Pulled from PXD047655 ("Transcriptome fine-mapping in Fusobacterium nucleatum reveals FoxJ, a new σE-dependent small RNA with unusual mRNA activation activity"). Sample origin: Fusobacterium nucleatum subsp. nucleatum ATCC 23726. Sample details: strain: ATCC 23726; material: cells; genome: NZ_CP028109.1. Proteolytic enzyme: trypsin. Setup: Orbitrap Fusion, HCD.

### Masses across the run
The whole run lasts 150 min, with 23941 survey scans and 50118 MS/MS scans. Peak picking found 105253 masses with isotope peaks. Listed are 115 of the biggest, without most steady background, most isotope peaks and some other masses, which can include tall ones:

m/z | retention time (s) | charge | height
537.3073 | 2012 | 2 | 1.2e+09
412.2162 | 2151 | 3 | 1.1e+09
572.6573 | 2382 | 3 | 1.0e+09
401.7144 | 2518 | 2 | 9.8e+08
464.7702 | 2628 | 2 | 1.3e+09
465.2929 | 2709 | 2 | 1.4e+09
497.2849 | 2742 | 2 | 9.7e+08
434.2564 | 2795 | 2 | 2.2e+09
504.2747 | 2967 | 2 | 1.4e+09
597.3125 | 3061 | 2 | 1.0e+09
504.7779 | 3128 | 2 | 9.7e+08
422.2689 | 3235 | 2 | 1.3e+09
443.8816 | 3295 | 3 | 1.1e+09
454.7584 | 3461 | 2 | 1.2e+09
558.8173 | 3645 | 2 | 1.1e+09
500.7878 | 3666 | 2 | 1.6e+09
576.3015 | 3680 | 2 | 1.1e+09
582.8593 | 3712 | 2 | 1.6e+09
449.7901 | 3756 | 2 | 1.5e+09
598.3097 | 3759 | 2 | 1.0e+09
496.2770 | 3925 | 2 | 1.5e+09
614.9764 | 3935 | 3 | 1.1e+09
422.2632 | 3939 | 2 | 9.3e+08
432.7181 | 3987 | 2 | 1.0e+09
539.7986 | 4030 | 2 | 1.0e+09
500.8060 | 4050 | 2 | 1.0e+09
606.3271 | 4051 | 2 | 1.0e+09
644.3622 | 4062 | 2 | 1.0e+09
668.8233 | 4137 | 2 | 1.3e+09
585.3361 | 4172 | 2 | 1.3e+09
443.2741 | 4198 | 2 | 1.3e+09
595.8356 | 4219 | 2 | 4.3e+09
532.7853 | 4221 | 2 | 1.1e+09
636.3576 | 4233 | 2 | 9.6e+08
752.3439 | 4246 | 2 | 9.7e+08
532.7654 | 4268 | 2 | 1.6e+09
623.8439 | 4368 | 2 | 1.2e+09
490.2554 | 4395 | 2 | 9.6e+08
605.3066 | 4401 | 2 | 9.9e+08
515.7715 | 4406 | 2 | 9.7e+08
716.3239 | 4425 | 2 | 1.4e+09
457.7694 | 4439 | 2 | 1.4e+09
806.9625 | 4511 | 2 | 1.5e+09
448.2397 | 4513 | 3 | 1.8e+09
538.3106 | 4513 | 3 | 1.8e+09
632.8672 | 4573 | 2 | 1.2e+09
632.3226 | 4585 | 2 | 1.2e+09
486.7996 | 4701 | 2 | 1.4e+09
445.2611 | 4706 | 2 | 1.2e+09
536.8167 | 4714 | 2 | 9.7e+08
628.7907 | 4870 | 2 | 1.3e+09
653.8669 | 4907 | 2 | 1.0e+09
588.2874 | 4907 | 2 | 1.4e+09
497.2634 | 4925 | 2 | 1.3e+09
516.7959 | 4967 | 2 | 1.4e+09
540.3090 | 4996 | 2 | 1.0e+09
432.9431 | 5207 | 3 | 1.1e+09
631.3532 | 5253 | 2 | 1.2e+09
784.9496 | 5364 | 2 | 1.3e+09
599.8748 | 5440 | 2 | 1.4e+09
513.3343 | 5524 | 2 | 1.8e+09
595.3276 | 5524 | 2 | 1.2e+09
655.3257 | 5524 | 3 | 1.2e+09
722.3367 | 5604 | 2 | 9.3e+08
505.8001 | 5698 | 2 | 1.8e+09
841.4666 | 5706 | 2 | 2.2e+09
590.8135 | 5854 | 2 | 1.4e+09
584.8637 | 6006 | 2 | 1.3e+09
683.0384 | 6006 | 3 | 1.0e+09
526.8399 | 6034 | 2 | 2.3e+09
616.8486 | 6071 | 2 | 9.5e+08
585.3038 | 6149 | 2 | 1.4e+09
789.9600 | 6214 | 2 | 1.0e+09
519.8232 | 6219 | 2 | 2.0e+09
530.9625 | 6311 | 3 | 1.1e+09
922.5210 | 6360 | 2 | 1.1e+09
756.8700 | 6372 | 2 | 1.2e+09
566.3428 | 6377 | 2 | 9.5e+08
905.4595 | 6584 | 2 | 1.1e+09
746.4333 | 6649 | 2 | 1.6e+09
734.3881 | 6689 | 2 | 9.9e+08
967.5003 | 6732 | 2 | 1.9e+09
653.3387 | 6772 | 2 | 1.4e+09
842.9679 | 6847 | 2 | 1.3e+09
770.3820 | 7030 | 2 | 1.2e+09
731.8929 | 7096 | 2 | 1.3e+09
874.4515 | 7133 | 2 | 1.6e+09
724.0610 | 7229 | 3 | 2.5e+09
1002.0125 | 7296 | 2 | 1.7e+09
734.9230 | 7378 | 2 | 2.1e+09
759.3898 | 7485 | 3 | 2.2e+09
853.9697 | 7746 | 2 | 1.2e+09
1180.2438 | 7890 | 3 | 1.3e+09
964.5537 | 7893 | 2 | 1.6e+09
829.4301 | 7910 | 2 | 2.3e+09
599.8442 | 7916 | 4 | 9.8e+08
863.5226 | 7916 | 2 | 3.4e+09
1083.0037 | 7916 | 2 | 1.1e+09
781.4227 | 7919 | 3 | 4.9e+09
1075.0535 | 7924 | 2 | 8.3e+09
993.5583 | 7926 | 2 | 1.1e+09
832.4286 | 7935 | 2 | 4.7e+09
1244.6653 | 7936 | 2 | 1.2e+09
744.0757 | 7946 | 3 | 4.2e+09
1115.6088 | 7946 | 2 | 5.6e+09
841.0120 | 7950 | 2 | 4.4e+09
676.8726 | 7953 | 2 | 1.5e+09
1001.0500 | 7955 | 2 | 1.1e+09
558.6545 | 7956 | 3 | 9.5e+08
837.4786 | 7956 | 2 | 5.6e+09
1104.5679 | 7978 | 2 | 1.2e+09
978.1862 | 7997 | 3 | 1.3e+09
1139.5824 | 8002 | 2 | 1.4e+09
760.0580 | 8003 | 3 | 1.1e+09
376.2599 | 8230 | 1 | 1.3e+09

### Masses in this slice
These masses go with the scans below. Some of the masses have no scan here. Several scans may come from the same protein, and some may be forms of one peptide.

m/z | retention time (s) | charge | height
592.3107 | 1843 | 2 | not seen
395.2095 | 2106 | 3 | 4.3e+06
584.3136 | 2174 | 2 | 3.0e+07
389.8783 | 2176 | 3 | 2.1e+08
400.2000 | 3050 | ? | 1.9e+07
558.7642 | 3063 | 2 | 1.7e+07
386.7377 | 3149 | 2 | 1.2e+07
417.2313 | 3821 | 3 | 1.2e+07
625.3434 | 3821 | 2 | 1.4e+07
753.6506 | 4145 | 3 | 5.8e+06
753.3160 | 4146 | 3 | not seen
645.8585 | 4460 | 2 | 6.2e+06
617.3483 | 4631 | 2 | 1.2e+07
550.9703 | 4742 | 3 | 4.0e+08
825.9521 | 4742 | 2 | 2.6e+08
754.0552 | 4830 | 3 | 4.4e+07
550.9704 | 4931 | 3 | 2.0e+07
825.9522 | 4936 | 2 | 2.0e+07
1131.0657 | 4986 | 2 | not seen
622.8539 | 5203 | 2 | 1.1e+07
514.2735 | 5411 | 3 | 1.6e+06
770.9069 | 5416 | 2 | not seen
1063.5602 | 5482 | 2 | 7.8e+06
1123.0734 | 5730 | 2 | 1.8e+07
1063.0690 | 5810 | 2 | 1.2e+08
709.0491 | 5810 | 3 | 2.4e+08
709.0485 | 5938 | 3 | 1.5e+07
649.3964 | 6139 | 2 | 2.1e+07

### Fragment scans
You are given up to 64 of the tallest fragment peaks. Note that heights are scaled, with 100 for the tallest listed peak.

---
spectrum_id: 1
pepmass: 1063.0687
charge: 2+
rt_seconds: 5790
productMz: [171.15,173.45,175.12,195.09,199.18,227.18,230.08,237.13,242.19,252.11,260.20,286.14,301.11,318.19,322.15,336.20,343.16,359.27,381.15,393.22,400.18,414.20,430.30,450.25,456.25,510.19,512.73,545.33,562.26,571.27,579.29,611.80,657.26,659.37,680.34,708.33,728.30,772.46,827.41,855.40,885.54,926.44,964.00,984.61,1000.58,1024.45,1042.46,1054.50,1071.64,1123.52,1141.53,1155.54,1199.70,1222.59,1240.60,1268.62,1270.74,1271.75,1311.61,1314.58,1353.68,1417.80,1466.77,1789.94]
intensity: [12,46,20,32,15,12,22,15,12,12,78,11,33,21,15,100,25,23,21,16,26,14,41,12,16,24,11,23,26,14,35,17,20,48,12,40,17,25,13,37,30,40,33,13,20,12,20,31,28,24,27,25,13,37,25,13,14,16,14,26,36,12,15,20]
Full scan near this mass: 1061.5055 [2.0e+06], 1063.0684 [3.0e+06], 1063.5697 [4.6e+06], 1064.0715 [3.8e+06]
Ions assigned:
  260.20 y2
  359.27 y3
  430.30 y4
  545.33 y5
  659.37 y6
  772.46 y7
  885.54 y8
  984.61 y9
  1071.64 y10
  1199.70 y11
  1270.74 y12
  1417.80 y13
  1789.94 y17
  964.00 y18^2
  336.20 b3
  393.22 b4
  450.25 b5
  579.29 b6
  708.33 b7
  855.40 b8
  926.44 b9
  1054.50 b10
  1141.53 b11
  571.27 b11^2
  1240.60 b12
  1353.68 b13
  1466.77 b14
  242.19 y2-H2O
  318.19 b3-H2O
  1123.52 b11-H2O
  562.26 b11-H2O^2
  1222.59 b12-H2O
  611.80 b12-H2O^2
  171.15 a2
  680.34 a7
  827.41 a8
  195.09 int HG
  199.18 int LI-CO
  227.18 int LI
  230.08 int ND
  237.13 int VH
  252.11 int HGG
  286.14 int DAV
  301.11 int NDA
  343.16 int IND
  381.15 int HGGE
  400.18 int NDAV
  414.20 int INDA
  456.25 int LIND
  1271.75 y12 isotope
Putative IDs:
1. VVHGGEEFAQSVLINDAVLK	0.99

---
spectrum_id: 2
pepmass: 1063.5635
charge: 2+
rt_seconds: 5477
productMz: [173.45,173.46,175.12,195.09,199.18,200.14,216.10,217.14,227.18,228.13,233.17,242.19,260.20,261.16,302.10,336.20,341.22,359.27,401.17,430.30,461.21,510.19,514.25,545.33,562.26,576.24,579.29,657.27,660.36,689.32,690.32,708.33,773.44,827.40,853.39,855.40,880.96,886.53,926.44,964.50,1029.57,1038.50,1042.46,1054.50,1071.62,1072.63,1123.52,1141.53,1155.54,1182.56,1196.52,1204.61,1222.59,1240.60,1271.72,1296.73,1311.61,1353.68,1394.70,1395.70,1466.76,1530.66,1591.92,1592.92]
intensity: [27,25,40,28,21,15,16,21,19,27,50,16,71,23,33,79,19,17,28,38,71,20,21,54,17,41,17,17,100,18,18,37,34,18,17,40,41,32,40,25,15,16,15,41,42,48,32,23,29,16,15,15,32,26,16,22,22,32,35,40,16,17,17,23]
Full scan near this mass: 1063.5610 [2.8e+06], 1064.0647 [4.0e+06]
Against scan 1, this peptide measures about 0.99 Da heavier. The peaks in common include that scan's b11, b12, b13, b14, y2, y3, y4 and y5. Moved by the same mass: that scan's y6 to 660.36, y7 to 773.44, y8 to 886.53, y10 to 1072.63, y12 to 1271.72.
Ions assigned:
  260.20 y2
  359.27 y3
  430.30 y4
  545.33 y5
  660.36 y6
  773.44 y7
  886.53 y8
  1072.63 y10
  1271.72 y12
  964.50 y18^2
  336.20 b3
  579.29 b6
  708.33 b7
  855.40 b8
  926.44 b9
  1054.50 b10
  1141.53 b11
  1240.60 b12
  1353.68 b13
  1466.76 b14
  242.19 y2-H2O
  690.32 b7-H2O
  1123.52 b11-H2O
  562.26 b11-H2O^2
  1222.59 b12-H2O
  827.40 a8
  195.09 int HG
  199.18 int LI-CO
  216.10 int QS
  227.18 int LI
  302.10 int N[Deamidated]DA
  401.17 int N[Deamidated]DAV
Putative IDs:
1. VVHGGEEFAQSVLIN[Deamidated]DAVLK	0.99

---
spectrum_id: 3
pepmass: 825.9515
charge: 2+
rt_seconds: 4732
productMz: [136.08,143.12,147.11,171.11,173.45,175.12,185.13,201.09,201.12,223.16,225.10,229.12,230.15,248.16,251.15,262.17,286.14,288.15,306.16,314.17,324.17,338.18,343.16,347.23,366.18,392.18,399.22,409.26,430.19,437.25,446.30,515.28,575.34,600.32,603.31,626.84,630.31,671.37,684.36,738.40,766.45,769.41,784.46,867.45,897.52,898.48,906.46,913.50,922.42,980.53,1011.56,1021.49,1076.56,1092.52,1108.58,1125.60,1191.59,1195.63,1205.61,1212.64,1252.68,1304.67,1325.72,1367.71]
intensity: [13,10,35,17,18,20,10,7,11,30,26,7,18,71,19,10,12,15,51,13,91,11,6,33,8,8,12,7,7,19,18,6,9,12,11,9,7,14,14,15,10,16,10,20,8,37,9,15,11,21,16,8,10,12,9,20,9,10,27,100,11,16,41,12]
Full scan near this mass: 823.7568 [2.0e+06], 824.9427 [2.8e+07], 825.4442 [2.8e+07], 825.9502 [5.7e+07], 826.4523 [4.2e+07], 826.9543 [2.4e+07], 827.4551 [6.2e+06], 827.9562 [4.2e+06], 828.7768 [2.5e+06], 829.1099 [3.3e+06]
Ions assigned:
  147.11 y1
  248.16 y2
  347.23 y3
  446.30 y4
  575.34 y5
  738.40 y6
  867.45 y7
  980.53 y8
  1252.68 y11
  626.84 y11^2
  1367.71 y12
  684.36 y12^2
  769.41 y14^2
  171.11 b2
  399.22 b4
  671.37 b7
  784.46 b8
  913.50 b9
  1076.56 b10
  1205.61 b11
  603.31 b11^2
  1304.67 b12
  230.15 y2-H2O
  766.45 b8-H2O
  143.12 a2
  201.12 int VT
  229.12 int ID
  286.14 int GID
  343.16 int GIDG
  392.18 int YEV
  136.08 imm. Y
Putative IDs:
1. IGIDGSKLEYEVVTK	0.99
Likely co-fragmented peptide: VSHISNIANIYYVR, charge 2, m/z 824.95; its peaks: y1 175.12, b3 324.17, b4 437.25, y4 600.32, y7 898.48, y8 1011.56, y9 1125.60, b11 1212.64, y11 1325.72

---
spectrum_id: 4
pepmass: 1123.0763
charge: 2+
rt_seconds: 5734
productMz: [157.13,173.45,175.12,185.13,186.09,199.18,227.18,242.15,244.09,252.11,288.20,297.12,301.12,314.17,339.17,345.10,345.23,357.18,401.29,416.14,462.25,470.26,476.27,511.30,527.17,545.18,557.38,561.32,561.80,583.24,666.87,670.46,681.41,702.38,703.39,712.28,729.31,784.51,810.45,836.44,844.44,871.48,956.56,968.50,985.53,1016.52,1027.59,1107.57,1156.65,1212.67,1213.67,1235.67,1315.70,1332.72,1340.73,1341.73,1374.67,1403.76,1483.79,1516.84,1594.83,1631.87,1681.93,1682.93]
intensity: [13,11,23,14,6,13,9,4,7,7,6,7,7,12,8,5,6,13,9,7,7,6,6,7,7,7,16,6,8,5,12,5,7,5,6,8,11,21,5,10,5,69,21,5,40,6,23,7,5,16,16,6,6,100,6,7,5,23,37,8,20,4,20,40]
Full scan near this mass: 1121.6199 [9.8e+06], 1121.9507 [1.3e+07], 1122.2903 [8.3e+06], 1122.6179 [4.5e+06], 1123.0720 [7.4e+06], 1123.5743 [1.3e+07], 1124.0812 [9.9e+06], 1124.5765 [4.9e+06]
Ions assigned:
  175.12 y1
  288.20 y2
  345.23 y3
  476.27 y4
  703.39 y6
  871.48 y8
  985.53 y9
  561.80 y10^2
  1235.67 y11
  1332.72 y12
  666.87 y12^2
  1403.76 y13
  702.38 y13^2
  1516.84 y14
  1631.87 y15
  185.13 b2
  314.17 b3
  729.31 b7
  1374.67 b13
  968.50 y9-NH3
  1315.70 y12-NH3
  712.28 b7-NH3
  157.13 a2
  186.09 int AN
  252.11 int HN
  301.12 int AN[Deamidated]N
  345.10 int N[Deamidated]ND
  416.14 int AN[Deamidated]ND
  462.25 int PLHN
Putative IDs:
1. AIEAN[Deamidated]NDLAPLHNPANLMGIR	0.55
2. AIEANN[Deamidated]DLAPLHNPANLMGIR	0.40
The fragments leave the site open.

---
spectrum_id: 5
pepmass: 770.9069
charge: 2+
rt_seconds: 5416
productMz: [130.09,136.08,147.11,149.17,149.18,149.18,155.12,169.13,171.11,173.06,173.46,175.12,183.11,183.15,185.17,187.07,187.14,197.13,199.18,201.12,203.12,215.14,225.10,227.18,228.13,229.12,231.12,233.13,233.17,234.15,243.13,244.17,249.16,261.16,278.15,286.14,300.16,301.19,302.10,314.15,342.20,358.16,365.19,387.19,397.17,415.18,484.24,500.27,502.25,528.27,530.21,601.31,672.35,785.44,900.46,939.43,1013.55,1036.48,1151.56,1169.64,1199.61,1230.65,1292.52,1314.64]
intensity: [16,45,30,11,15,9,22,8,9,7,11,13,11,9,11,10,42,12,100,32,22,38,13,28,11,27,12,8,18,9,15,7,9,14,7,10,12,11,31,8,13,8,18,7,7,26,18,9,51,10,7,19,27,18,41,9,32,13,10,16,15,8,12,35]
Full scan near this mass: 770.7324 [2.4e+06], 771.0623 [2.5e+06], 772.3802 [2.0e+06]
Ions assigned:
  147.11 y1
  278.15 y2
  365.19 y3
  502.25 y4
  601.31 y5
  672.35 y6
  785.44 y7
  900.46 y8
  1013.55 y9
  1199.61 y11
  1314.64 y12
  227.18 b2
  342.20 b3
  528.27 b5
  130.09 y1-NH3
  484.24 y4-H2O
  199.18 a2
  500.27 a5
  171.11 int AV
  173.06 int DG
  187.07 int GE
  201.12 int LD-CO
  215.14 int EI-CO
  225.10 int HS
  229.12 int LD
  243.13 int EI
  286.14 int LDG
  300.16 int GEI
  302.10 int DGE
  358.16 int EID
  415.18 int LDGE
Putative IDs:
1. LLDGEIDIAVHSMK	0.99

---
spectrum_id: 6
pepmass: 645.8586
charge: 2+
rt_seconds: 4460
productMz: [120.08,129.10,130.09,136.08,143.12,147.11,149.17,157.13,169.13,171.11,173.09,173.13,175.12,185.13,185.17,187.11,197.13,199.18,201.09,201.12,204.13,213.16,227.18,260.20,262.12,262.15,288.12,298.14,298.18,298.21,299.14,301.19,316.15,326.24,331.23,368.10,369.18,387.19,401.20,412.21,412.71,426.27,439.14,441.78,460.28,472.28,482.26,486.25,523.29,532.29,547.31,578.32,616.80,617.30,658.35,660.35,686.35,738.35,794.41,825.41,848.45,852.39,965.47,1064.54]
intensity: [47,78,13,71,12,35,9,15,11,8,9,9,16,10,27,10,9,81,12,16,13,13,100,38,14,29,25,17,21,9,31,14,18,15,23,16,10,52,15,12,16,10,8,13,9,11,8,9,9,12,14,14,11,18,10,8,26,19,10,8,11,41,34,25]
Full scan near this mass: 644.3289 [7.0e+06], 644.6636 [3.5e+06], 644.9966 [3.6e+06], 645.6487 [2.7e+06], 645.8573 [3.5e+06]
Ions assigned:
  147.11 y1
  260.20 y2
  578.32 y6
  738.35 y7
  852.39 y8
  965.47 y9
  1064.54 y10
  227.18 b2
  326.24 b3
  129.10 y1-H2O
  130.09 y1-NH3
  199.18 a2
Putative IDs:
1. ILVINC[Carbamidomethyl]GSSSLK	0.99

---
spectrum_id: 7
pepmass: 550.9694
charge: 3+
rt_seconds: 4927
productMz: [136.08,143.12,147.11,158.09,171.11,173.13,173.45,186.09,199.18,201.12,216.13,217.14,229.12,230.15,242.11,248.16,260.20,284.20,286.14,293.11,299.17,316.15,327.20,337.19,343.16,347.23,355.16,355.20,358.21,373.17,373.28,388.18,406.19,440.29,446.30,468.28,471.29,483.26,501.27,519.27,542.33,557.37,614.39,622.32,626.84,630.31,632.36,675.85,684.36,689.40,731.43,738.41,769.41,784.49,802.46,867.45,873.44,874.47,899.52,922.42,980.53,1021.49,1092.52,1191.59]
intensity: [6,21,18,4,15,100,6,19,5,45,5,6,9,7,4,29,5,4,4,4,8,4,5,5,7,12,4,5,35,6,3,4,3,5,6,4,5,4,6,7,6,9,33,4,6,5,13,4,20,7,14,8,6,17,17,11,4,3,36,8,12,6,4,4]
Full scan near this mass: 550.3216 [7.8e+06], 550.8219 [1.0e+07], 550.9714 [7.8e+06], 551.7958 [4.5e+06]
Same neutral mass as scan 3, at another charge, but 3 min later. Recurring here: scan 3's y3, y4, y6, y7, y8, y11^2, y12^2 and y14^2.
Ions assigned:
  147.11 y1
  248.16 y2
  347.23 y3
  446.30 y4
  738.41 y6
  867.45 y7
  980.53 y8
  626.84 y11^2
  684.36 y12^2
  769.41 y14^2
  171.11 b2
  284.20 b3
  230.15 y2-H2O
  675.85 y12-NH3^2
  143.12 a2
  286.14 int GID
  343.16 int GIDG
  388.18 int DGSK
  136.08 imm. Y
Putative IDs:
1. IGIDGSKLEYEVVTK	0.99
Likely co-fragmented peptide: SIDGIGPSLIK, charge 2, m/z 550.32; its peaks: b2 201.12, y2 260.20, b3 316.15, b4 373.17, y3 373.28, y5 557.37, y6 614.39, y8 784.49, y9 899.52

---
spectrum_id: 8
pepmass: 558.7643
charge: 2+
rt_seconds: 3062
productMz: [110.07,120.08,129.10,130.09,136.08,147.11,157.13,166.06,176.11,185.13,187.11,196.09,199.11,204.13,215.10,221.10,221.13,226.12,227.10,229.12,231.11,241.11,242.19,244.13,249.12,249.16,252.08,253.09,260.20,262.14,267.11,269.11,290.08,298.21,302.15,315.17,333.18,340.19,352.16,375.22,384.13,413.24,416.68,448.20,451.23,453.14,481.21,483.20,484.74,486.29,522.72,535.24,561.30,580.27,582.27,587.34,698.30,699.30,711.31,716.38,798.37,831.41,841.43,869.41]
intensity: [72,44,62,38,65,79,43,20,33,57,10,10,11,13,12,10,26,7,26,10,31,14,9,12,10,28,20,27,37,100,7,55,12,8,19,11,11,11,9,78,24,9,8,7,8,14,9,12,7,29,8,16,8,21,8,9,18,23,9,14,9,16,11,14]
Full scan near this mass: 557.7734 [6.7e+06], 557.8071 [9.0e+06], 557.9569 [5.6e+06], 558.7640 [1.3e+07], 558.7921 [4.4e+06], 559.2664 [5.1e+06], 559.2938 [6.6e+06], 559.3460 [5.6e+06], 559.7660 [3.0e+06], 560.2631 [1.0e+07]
Ions assigned:
  147.11 y1
  204.13 y2
  333.18 y3
  448.20 y4
  535.24 y5
  698.30 y6
  249.12 b2
  129.10 y1-H2O
  130.09 y1-NH3
  187.11 y2-NH3
  315.17 y3-H2O
  231.11 b2-H2O
  302.15 b3-H2O
  221.13 a2
  120.08 imm. F
  136.08 imm. Y
Putative IDs:
1. FTAVYSDEGK	0.99

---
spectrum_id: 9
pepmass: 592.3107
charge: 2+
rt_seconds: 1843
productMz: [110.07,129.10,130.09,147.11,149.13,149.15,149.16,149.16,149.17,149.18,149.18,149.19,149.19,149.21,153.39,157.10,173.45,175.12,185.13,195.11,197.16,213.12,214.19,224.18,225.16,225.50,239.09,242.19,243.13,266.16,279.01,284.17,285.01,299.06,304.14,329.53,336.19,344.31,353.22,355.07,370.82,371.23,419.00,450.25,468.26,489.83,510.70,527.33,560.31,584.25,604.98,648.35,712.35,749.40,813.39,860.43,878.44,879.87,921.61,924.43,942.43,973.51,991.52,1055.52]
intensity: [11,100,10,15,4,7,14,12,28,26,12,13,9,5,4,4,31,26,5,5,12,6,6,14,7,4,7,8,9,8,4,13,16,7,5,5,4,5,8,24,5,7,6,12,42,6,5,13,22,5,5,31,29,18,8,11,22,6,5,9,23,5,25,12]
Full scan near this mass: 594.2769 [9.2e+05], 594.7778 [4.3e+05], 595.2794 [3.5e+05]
Ions assigned:
  147.11 y1
  284.17 y2
  468.26 y4
  712.35 y6
  813.39 y7
  942.43 y8
  1055.52 y9
  242.19 b2
  371.23 b3
  129.10 y1-H2O
  130.09 y1-NH3
  266.16 y2-H2O
  450.25 y4-H2O
  648.35 y6-CH4SO
  749.40 y7-CH4SO
  878.44 y8-CH4SO
  924.43 y8-H2O
  991.52 y9-CH4SO
  224.18 b2-H2O
  225.16 b2-NH3
  353.22 b3-H2O
  973.51 b9-CH4SO
  214.19 a2
  560.31 prec-CH4SO^2
  110.07 imm. H
Putative IDs:
1. KLETPM[Oxidation]PSHK	0.99

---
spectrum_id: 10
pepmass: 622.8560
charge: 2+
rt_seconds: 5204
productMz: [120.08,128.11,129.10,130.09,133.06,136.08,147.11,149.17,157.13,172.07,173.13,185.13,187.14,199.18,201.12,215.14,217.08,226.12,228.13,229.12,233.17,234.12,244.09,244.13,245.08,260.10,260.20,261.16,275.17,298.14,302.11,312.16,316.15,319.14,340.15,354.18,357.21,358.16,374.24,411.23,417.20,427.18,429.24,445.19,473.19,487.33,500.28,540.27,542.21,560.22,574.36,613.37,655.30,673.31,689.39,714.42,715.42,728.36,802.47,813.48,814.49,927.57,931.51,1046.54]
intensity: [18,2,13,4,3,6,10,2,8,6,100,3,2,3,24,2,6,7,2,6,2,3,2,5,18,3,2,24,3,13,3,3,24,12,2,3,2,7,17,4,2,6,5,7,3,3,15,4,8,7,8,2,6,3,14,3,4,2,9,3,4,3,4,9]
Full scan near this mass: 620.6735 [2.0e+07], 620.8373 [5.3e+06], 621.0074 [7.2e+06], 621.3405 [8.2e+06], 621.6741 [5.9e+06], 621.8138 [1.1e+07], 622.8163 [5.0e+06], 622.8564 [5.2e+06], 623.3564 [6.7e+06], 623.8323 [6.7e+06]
Ions assigned:
  147.11 y1
  275.17 y3
  500.28 y5
  613.37 y6
  714.42 y7
  813.48 y8
  172.07 b2
  319.14 b3
  129.10 y1-H2O
  130.09 y1-NH3
  201.12 y2-NH3
  302.11 b3-NH3
  354.18 int PQGA
  120.08 imm. F
Putative IDs:
1. NGFLVTLPQGAK	0.99
Likely co-fragmented peptide: SLDEIDSIINK, charge 2, m/z 623.83; its peaks: y2 261.16, b3 316.15, y3 374.24, b4 445.19, y4 487.33, y5 574.36, b6 673.31, y6 689.39, y7 802.47, y8 931.51, y9 1046.54

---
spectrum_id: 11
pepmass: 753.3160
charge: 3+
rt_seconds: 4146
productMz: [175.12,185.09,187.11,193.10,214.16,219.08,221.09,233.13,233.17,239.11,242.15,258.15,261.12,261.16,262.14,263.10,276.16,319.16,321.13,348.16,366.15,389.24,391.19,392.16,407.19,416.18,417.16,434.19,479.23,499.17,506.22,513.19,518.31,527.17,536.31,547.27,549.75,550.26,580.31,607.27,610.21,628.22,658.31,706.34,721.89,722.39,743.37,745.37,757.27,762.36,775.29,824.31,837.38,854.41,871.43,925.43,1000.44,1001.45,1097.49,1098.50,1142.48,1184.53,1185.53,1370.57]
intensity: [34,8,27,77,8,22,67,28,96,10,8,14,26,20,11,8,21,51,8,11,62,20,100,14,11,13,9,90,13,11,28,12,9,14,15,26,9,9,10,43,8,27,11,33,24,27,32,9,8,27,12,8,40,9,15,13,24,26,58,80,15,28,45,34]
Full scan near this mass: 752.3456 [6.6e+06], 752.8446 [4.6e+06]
Ions assigned:
  262.14 y2
  319.16 y3
  434.19 y4
  547.27 y5
  762.36 y7
  925.43 y8
  1142.48 y10
  1370.57 y12
  261.16 b2
  416.18 y4-H2O
  417.16 y4-NH3
  658.31 y6-NH3
  233.17 a2
Putative IDs:
1. IFDGGC[Carbamidomethyl]HTPMGC[Carbamidomethyl]YSQIN[Deamidated]GDK	0.90

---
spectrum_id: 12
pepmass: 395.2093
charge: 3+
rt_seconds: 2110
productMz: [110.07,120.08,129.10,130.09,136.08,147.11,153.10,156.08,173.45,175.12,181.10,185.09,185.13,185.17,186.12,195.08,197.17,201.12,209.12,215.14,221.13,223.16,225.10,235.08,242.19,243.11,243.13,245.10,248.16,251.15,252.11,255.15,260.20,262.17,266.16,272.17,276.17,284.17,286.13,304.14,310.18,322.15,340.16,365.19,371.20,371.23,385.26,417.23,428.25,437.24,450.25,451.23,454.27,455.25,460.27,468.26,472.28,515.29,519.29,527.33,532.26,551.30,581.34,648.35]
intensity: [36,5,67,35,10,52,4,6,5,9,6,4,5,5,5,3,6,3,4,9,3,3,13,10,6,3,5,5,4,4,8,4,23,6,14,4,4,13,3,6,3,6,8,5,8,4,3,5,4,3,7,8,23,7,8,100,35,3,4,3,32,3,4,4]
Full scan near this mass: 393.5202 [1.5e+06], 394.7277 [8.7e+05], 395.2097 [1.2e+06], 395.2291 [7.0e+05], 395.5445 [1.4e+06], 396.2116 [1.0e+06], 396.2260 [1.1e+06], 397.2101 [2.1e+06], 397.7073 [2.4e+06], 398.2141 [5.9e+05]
The same neutral mass as scan 9, in a different charge state, but 4 min later. Shared peaks include that scan's b2, b3, y1, y2 and y4.
Ions assigned:
  147.11 y1
  284.17 y2
  371.20 y3
  468.26 y4
  242.19 b2
  371.23 b3
  472.28 b4
  129.10 y1-H2O
  130.09 y1-NH3
  266.16 y2-H2O
  450.25 y4-H2O
  451.23 y4-NH3
  551.30 y5-CH4SO
  648.35 y6-CH4SO
  454.27 b4-H2O
  455.25 b4-NH3
  185.09 int PS
  215.14 int LE-CO
  225.10 int SH
  243.13 int LE
  245.10 int PM[Oxidation]
  304.14 int PSH-H2O
  322.15 int PSH
  110.07 imm. H
Putative IDs:
1. KLETPM[Oxidation]PSHK	0.99

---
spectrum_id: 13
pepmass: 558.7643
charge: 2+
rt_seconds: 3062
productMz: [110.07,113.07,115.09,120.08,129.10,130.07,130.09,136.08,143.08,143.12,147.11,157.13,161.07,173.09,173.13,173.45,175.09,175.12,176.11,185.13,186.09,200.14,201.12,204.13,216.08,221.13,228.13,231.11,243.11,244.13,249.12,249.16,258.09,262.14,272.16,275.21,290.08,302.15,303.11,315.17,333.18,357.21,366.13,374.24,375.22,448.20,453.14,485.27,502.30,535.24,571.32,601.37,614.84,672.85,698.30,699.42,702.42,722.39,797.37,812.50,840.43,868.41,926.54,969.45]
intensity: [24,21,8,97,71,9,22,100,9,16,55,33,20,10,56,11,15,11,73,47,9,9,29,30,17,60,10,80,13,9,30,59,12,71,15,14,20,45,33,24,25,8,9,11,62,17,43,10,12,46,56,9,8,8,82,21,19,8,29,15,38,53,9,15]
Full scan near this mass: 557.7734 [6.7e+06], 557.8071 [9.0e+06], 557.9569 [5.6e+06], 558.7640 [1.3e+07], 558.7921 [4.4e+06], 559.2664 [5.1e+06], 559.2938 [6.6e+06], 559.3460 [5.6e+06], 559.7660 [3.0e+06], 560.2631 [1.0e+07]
Same precursor as scan 8 and at about the same time. The peaks in common include that scan's b2, y1, y2, y3, y4, y5 and y6.
Ions assigned:
  147.11 y1
  204.13 y2
  333.18 y3
  448.20 y4
  535.24 y5
  698.30 y6
  797.37 y7
  868.41 y8
  969.45 y9
  249.12 b2
  129.10 y1-H2O
  130.09 y1-NH3
  315.17 y3-H2O
  231.11 b2-H2O
  302.15 b3-H2O
  221.13 a2
  173.09 int TA
  272.16 int TAV
  366.13 int YSD
  120.08 imm. F
  136.08 imm. Y
Putative IDs:
1. FTAVYSDEGK	0.99

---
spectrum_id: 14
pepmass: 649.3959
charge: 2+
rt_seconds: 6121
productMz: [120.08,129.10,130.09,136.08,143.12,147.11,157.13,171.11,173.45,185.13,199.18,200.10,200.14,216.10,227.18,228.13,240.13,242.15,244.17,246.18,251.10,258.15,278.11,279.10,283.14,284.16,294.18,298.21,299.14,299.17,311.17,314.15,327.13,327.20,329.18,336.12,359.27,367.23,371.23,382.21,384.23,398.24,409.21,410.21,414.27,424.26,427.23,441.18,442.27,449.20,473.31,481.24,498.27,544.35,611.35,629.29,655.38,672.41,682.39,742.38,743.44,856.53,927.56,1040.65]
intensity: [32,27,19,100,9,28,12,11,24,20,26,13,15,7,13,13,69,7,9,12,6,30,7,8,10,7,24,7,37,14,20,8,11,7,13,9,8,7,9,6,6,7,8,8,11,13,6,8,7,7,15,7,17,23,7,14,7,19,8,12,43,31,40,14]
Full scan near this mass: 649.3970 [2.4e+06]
Ions assigned:
  147.11 y1
  246.18 y2
  359.27 y3
  473.31 y4
  544.35 y5
  672.41 y6
  743.44 y7
  856.53 y8
  927.56 y9
  1040.65 y10
  258.15 b3
  371.23 b4
  442.27 b5
  129.10 y1-H2O
  130.09 y1-NH3
  655.38 y6-NH3
  240.13 b3-H2O
  424.26 b5-H2O
  414.27 a5
  298.21 int ILA
  299.17 int ANL
  314.15 int QAN
  327.20 int NLV
  384.23 int ALAQ
  398.24 int ANLV
  427.23 int QANL
Putative IDs:
1. GSILALAQANLVK	0.99

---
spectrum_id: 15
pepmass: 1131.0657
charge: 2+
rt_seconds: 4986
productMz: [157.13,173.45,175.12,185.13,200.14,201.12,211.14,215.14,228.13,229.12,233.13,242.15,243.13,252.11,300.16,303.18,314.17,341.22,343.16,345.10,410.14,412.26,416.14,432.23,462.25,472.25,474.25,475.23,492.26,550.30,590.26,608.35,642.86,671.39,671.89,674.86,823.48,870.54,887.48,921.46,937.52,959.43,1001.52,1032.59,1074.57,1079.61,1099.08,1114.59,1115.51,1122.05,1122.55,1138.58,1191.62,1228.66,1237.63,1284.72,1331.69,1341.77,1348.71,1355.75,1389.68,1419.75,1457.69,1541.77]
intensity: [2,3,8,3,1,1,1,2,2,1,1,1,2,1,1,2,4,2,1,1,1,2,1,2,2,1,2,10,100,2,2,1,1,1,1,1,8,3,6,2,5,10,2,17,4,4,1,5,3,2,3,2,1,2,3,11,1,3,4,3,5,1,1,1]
Ions assigned:
  175.12 y1
  492.26 y4
  887.48 y8
  1001.52 y9
  1138.58 y10
  1348.71 y12
  674.86 y12^2
  1419.75 y13
  185.13 b2
  314.17 b3
  474.25 y4-H2O
  475.23 y4-NH3
  823.48 y8-CH4SO
  937.52 y9-CH4SO
  1074.57 y10-CH4SO
  1284.72 y12-CH4SO
  1331.69 y12-NH3
  642.86 y12-CH4SO^2
  1355.75 y13-CH4SO
  157.13 a2
  1099.08 prec-CH4SO^2
  1122.55 prec-NH3^2
  200.14 int NL-CO
  201.12 int DL-CO
  211.14 int PL
  215.14 int IE-CO
  228.13 int NL
  229.12 int DL
  243.13 int IE
  252.11 int HN
  300.16 int DLA
  345.10 int NN[Deamidated]D
  416.14 int ANN[Deamidated]D
  462.25 int PLHN
Putative IDs:
1. AIEANN[Deamidated]DLAPLHNPANLM[Oxidation]GIR	0.30
2. AIEAN[Deamidated]NDLAPLHNPANLM[Oxidation]GIR	0.25
3. AIEANNDLAPLHNPANLM[Oxidation]GIR via the M+1 peak	0.20
4. another sequence or form	0.25

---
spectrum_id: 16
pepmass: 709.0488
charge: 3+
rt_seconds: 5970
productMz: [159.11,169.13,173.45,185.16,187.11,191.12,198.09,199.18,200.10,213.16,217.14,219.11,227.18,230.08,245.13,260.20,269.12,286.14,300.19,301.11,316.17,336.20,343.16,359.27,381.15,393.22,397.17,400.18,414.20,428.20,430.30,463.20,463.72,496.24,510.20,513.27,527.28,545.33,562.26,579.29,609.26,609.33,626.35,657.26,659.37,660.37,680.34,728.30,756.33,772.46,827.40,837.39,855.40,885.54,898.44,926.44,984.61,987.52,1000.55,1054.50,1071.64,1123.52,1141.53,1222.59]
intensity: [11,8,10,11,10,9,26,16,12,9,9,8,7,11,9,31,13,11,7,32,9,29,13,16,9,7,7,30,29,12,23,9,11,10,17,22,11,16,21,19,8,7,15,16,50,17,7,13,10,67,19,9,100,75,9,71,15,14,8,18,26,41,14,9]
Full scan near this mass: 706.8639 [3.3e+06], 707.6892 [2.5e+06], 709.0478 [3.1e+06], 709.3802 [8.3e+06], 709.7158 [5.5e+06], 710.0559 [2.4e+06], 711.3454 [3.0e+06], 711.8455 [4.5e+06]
Same neutral mass as scan 1, in a different charge state, but 3 min later. The peaks in common include that scan's y3, y4, y5, y6, y7, y8, y9 and y10.
Ions assigned:
  260.20 y2
  359.27 y3
  430.30 y4
  545.33 y5
  659.37 y6
  772.46 y7
  885.54 y8
  984.61 y9
  1071.64 y10
  336.20 b3
  393.22 b4
  579.29 b6
  855.40 b8
  428.20 b8^2
  926.44 b9
  463.72 b9^2
  1054.50 b10
  1141.53 b11
  837.39 b8-H2O
  1123.52 b11-H2O
  562.26 b11-H2O^2
  1222.59 b12-H2O
  827.40 a8
  898.44 a9
  159.11 int SV-CO
  185.16 int VL-CO
  187.11 int SV
  191.12 int FA-CO
  199.18 int LI-CO
  200.10 int AQ
  213.16 int VL
  219.11 int FA
  227.18 int LI
  230.08 int ND
  286.14 int DAV
  300.19 int SVL
  301.11 int NDA
  343.16 int IND
  381.15 int HGGE
  400.18 int NDAV
  414.20 int INDA
Putative IDs:
1. VVHGGEEFAQSVLINDAVLK	0.99

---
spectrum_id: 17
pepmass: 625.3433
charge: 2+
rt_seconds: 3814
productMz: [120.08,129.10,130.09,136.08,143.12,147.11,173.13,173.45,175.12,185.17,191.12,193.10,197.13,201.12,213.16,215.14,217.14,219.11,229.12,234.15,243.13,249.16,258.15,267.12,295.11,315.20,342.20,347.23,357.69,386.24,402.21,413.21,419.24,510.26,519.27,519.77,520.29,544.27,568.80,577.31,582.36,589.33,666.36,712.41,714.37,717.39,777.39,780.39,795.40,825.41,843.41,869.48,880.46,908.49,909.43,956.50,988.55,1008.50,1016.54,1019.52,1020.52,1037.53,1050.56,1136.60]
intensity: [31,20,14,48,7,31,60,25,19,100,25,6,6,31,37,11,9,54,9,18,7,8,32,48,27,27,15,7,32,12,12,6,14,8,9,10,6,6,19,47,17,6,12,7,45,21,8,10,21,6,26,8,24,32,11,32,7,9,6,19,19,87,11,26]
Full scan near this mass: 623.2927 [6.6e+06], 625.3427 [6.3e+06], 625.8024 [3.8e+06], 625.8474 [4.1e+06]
Ions assigned:
  147.11 y1
  234.15 y2
  510.26 y4
  666.36 y5
  795.40 y6
  908.49 y7
  1037.53 y8
  519.27 y8^2
  1136.60 y9
  568.80 y9^2
  213.16 b2
  342.20 b3
  869.48 b7
  1016.54 b8
  129.10 y1-H2O
  130.09 y1-NH3
  777.39 y6-H2O
  1019.52 y8-H2O
  185.17 a2
  988.55 a8
  120.08 imm. F
  519.77 y8^2 isotope
  1020.52 y8-H2O isotope
Putative IDs:
1. IVEIEREFSK	0.99
Likely co-fragmented peptide: YMLEHGTPFR, charge 2, m/z 625.80; its peaks: y1 175.12, b2 295.11, y3 419.24, y4 520.29, y5 577.31, y6 714.37, y7 843.41, y8 956.50

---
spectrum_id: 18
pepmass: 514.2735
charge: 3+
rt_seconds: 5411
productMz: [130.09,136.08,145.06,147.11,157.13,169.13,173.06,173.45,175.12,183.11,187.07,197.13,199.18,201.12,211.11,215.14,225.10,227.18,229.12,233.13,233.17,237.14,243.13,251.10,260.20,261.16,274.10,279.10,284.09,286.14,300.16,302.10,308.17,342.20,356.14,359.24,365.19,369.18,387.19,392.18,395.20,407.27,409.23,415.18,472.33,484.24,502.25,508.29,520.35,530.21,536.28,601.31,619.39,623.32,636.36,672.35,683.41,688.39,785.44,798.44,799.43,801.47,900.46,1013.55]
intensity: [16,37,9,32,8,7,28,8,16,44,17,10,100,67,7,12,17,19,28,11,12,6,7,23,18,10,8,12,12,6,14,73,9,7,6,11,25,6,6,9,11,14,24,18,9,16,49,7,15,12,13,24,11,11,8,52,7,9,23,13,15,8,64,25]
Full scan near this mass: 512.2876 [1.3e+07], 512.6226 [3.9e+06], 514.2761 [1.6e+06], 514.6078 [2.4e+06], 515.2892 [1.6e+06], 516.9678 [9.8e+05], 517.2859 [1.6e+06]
Same neutral mass as scan 5, at another charge and at about the same time. The peaks in common include that scan's y1, y3, y4, y5, y6, y7, y8 and y9.
Ions assigned:
  147.11 y1
  365.19 y3
  502.25 y4
  601.31 y5
  672.35 y6
  785.44 y7
  900.46 y8
  1013.55 y9
  227.18 b2
  342.20 b3
  130.09 y1-NH3
  484.24 y4-H2O
  199.18 a2
  284.09 int DGE-H2O
  286.14 int LDG
  300.16 int GEI
  302.10 int DGE
  308.17 int AVH
  356.14 int HSM
  395.20 int AVHS
  415.18 int LDGE
Putative IDs:
1. LLDGEIDIAVHSMK	0.99

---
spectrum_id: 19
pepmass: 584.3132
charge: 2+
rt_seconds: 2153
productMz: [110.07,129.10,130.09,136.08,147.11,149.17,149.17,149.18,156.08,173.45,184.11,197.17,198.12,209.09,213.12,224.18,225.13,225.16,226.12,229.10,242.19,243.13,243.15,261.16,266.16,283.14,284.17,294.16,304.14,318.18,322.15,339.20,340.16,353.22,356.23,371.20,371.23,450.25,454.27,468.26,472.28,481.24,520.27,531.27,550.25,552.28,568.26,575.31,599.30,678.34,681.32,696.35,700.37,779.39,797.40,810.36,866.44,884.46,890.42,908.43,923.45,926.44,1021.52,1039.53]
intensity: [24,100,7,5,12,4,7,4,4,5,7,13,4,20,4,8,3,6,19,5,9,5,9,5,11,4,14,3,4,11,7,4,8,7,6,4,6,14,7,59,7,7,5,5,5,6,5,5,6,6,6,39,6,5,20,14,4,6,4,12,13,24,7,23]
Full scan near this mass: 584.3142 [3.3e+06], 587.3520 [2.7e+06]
Relative to scan 12, this peptide measures about 15.99 Da lighter. The peaks in common include scan 12's b2, b3, b4, y1, y2, y3 and y4.
Ions assigned:
  147.11 y1
  284.17 y2
  371.20 y3
  468.26 y4
  599.30 y5
  696.35 y6
  797.40 y7
  926.44 y8
  1039.53 y9
  520.27 y9^2
  242.19 b2
  371.23 b3
  472.28 b4
  700.37 b6
  884.46 b8
  1021.52 b9
  129.10 y1-H2O
  130.09 y1-NH3
  266.16 y2-H2O
  450.25 y4-H2O
  678.34 y6-H2O
  340.16 y6-NH3^2
  779.39 y7-H2O
  908.43 y8-H2O
  224.18 b2-H2O
  225.16 b2-NH3
  353.22 b3-H2O
  454.27 b4-H2O
  866.44 b8-H2O
  575.31 prec-H2O^2
  229.10 int PM
  243.13 int LE
  304.14 int PSH-H2O
  322.15 int PSH
  550.25 int PMPSH
  110.07 imm. H
Putative IDs:
1. KLETPMPSHK	0.99
Likely co-fragmented peptide: NKIEEAYGNK, charge 2, m/z 583.30; its peaks: b2 243.15, y2 261.16, y3 318.18, b3 356.23, y4 481.24, y5 552.28, y6 681.32, y7 810.36, y8 923.45

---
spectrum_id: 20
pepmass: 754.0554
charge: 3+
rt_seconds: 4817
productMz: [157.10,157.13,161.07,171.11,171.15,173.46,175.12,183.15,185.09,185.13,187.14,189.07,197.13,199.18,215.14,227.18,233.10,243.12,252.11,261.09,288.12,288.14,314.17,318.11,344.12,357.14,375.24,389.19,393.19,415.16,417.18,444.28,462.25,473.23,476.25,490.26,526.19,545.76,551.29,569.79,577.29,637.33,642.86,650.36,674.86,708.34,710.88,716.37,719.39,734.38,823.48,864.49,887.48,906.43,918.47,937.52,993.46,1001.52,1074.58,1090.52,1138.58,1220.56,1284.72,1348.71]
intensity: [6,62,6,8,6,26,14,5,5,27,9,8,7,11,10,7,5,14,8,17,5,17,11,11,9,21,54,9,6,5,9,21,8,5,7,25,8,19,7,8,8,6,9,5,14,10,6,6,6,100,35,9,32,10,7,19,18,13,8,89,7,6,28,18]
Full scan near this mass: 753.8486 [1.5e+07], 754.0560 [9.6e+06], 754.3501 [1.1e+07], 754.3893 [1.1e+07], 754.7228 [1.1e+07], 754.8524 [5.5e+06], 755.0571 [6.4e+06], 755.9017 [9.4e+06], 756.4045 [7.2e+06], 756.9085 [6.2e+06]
Ions assigned:
  175.12 y1
  719.39 y6
  887.48 y8
  1001.52 y9
  1138.58 y10
  569.79 y10^2
  1348.71 y12
  674.86 y12^2
  185.13 b2
  314.17 b3
  823.48 y8-CH4SO
  937.52 y9-CH4SO
  1074.58 y10-CH4SO
  1284.72 y12-CH4SO
  642.86 y12-CH4SO^2
  157.13 a2
  344.12 int NND
  415.16 int ANND
  462.25 int PLHN
Putative IDs:
1. AIEANNDLAPLHNPANLM[Oxidation]GIR	0.90

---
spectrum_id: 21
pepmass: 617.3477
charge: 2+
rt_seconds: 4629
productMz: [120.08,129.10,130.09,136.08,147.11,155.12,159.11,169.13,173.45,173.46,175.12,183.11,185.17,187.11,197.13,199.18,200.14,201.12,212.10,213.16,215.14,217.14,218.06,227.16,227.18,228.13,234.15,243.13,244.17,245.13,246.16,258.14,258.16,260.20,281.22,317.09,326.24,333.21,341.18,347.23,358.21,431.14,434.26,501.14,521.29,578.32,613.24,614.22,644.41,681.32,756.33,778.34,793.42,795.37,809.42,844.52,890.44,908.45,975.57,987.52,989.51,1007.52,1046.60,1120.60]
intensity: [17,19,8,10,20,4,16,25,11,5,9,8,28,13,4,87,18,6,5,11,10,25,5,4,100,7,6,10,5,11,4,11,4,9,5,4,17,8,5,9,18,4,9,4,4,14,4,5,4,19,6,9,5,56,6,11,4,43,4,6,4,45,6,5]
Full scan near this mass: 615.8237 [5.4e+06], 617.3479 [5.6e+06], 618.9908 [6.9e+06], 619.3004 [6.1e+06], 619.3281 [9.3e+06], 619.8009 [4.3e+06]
Compared with scan 6, the neutral mass is about 57.02 Da lighter. The peaks in common include that scan's b2, b3, y1, y2 and y6. Moved by the same mass: that scan's y7 to 681.32, y8 to 795.37, y9 to 908.45, y10 to 1007.52.
Ions assigned:
  147.11 y1
  260.20 y2
  347.23 y3
  434.26 y4
  521.29 y5
  578.32 y6
  681.32 y7
  795.37 y8
  908.45 y9
  1007.52 y10
  1120.60 y11
  227.18 b2
  326.24 b3
  129.10 y1-H2O
  130.09 y1-NH3
  778.34 y8-NH3
  890.44 y9-H2O
  989.51 y10-H2O
  199.18 a2
  183.11 int SL-H2O
  185.17 int LV-CO
  200.14 int IN-CO
  201.12 int SL
  213.16 int LV
  218.06 int NC
  228.13 int IN
Putative IDs:
1. ILVINCGSSSLK	0.99

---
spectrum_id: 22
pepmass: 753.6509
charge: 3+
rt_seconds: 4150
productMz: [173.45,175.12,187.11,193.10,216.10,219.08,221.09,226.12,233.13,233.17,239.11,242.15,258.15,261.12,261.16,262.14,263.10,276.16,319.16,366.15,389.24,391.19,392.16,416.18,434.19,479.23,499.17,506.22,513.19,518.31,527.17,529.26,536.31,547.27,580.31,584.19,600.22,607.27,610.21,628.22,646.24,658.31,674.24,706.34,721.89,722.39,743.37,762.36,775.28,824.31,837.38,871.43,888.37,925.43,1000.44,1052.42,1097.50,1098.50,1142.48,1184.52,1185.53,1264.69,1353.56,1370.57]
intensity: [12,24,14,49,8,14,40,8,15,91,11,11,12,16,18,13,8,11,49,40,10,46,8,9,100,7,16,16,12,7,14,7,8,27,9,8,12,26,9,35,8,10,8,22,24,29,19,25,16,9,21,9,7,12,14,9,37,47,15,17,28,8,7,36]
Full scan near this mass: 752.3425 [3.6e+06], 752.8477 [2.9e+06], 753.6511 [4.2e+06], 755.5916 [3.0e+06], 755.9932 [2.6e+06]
Ions assigned:
  262.14 y2
  319.16 y3
  261.16 b2
  888.37 b8
  416.18 y4-NH3
  1353.56 y12-H2O
  233.17 a2
Putative IDs:
1. IFDGGC[Carbamidomethyl]HTPM[Oxidation]GC[Carbamidomethyl]YSQVNGDK	0.35
2. another sequence or form	0.65
Likely co-fragmented peptide: GYVSPYMVTDSER, charge 2, m/z 752.34; its peaks: y1 175.12, b2 221.09, y3 391.19, y4 506.22, y5 607.27, y6 706.34, y7 837.38, y8 1000.44, y9 1097.50, y10 1184.52

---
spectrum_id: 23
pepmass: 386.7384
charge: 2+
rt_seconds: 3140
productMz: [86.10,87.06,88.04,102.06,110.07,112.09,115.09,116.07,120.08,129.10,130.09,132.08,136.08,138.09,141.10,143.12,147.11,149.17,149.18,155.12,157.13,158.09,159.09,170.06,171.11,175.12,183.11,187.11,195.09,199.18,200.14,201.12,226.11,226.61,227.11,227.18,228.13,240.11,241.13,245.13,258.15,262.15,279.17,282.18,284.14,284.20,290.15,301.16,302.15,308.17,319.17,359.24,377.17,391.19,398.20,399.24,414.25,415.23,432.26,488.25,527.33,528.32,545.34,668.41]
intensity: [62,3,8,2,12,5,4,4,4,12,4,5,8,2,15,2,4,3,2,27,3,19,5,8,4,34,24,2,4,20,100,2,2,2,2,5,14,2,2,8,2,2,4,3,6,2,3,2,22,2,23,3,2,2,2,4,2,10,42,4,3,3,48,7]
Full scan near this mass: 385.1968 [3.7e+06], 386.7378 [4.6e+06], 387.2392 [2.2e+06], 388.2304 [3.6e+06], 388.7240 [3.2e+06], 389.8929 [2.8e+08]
Ions assigned:
  175.12 y1
  262.15 y2
  319.17 y3
  432.26 y4
  545.34 y5
  228.13 b2
  158.09 y1-NH3
  245.13 y2-NH3
  301.16 y3-H2O
  302.15 y3-NH3
  414.25 y4-H2O
  415.23 y4-NH3
  527.33 y5-H2O
  528.32 y5-NH3
  87.06 a1
  200.14 a2
  143.12 int IG-CO
  171.11 int IG
  199.18 int II-CO
  227.18 int II
  258.15 int IGS
  284.20 int IIG
  86.10 imm. L/I
  112.09 imm. R-NH3
Putative IDs:
1. NIIIGSR	0.99

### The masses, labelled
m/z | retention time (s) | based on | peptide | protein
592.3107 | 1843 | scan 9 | KLETPM[Oxidation]PSHK | ackA
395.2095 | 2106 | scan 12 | KLETPM[Oxidation]PSHK | ackA
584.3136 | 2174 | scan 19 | KLETPMPSHK | ackA
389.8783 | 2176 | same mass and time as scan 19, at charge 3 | KLETPMPSHK | ackA
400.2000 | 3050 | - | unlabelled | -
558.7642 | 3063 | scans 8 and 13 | FTAVYSDEGK | hemC
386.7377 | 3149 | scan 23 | NIIIGSR | hemC
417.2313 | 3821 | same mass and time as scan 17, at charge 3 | IVEIEREFSK | hemC
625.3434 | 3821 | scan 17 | IVEIEREFSK | hemC
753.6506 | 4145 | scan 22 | IFDGGC[Carbamidomethyl]HTPM[Oxidation]GC[Carbamidomethyl]YSQVNGDK (only a guess) | a variant or close relative of hemC, if the peptide is right
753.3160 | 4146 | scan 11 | IFDGGC[Carbamidomethyl]HTPMGC[Carbamidomethyl]YSQIN[Deamidated]GDK | hemC
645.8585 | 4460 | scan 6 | ILVINC[Carbamidomethyl]GSSSLK | ackA
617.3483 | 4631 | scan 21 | ILVINCGSSSLK | ackA
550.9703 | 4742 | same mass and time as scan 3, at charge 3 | IGIDGSKLEYEVVTK | a variant or close relative of ackA
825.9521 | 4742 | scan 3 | IGIDGSKLEYEVVTK | a variant or close relative of ackA
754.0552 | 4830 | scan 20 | AIEANNDLAPLHNPANLM[Oxidation]GIR | ackA
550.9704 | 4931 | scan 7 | IGIDGSKLEYEVVTK | a variant or close relative of ackA
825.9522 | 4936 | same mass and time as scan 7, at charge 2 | IGIDGSKLEYEVVTK | a variant or close relative of ackA
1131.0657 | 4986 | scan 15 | AIEANN[Deamidated]DLAPLHNPANLM[Oxidation]GIR (only a guess) | ackA, if the peptide is right
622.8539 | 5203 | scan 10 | NGFLVTLPQGAK | hemC
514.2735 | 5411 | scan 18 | LLDGEIDIAVHSMK | hemC
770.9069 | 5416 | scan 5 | LLDGEIDIAVHSMK | hemC
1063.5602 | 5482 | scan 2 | VVHGGEEFAQSVLIN[Deamidated]DAVLK | ackA
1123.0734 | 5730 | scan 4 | AIEAN[Deamidated]NDLAPLHNPANLMGIR (site uncertain) | ackA
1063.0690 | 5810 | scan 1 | VVHGGEEFAQSVLINDAVLK | ackA
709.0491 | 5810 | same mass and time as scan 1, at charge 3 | VVHGGEEFAQSVLINDAVLK | ackA
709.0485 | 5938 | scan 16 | VVHGGEEFAQSVLINDAVLK | ackA
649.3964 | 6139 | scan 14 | GSILALAQANLVK | hemC

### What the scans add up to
- Scans 1, 2, 3, 4, 6, 7, 9, 12, 16, 19, 20 and 21: 5 peptides of Acetate kinase (ackA, Q8RED7) or of its close relatives. Scan 15 may belong here too.
- Scans 5, 8, 10, 11, 13, 14, 17, 18 and 23: 7 peptides of Porphobilinogen deaminase (hemC, D5RAQ3). These scans cover residues 4-23, 71-84, 113-124, 227-256 and 259-268 of its 298 residues. Scan 22 may belong here too.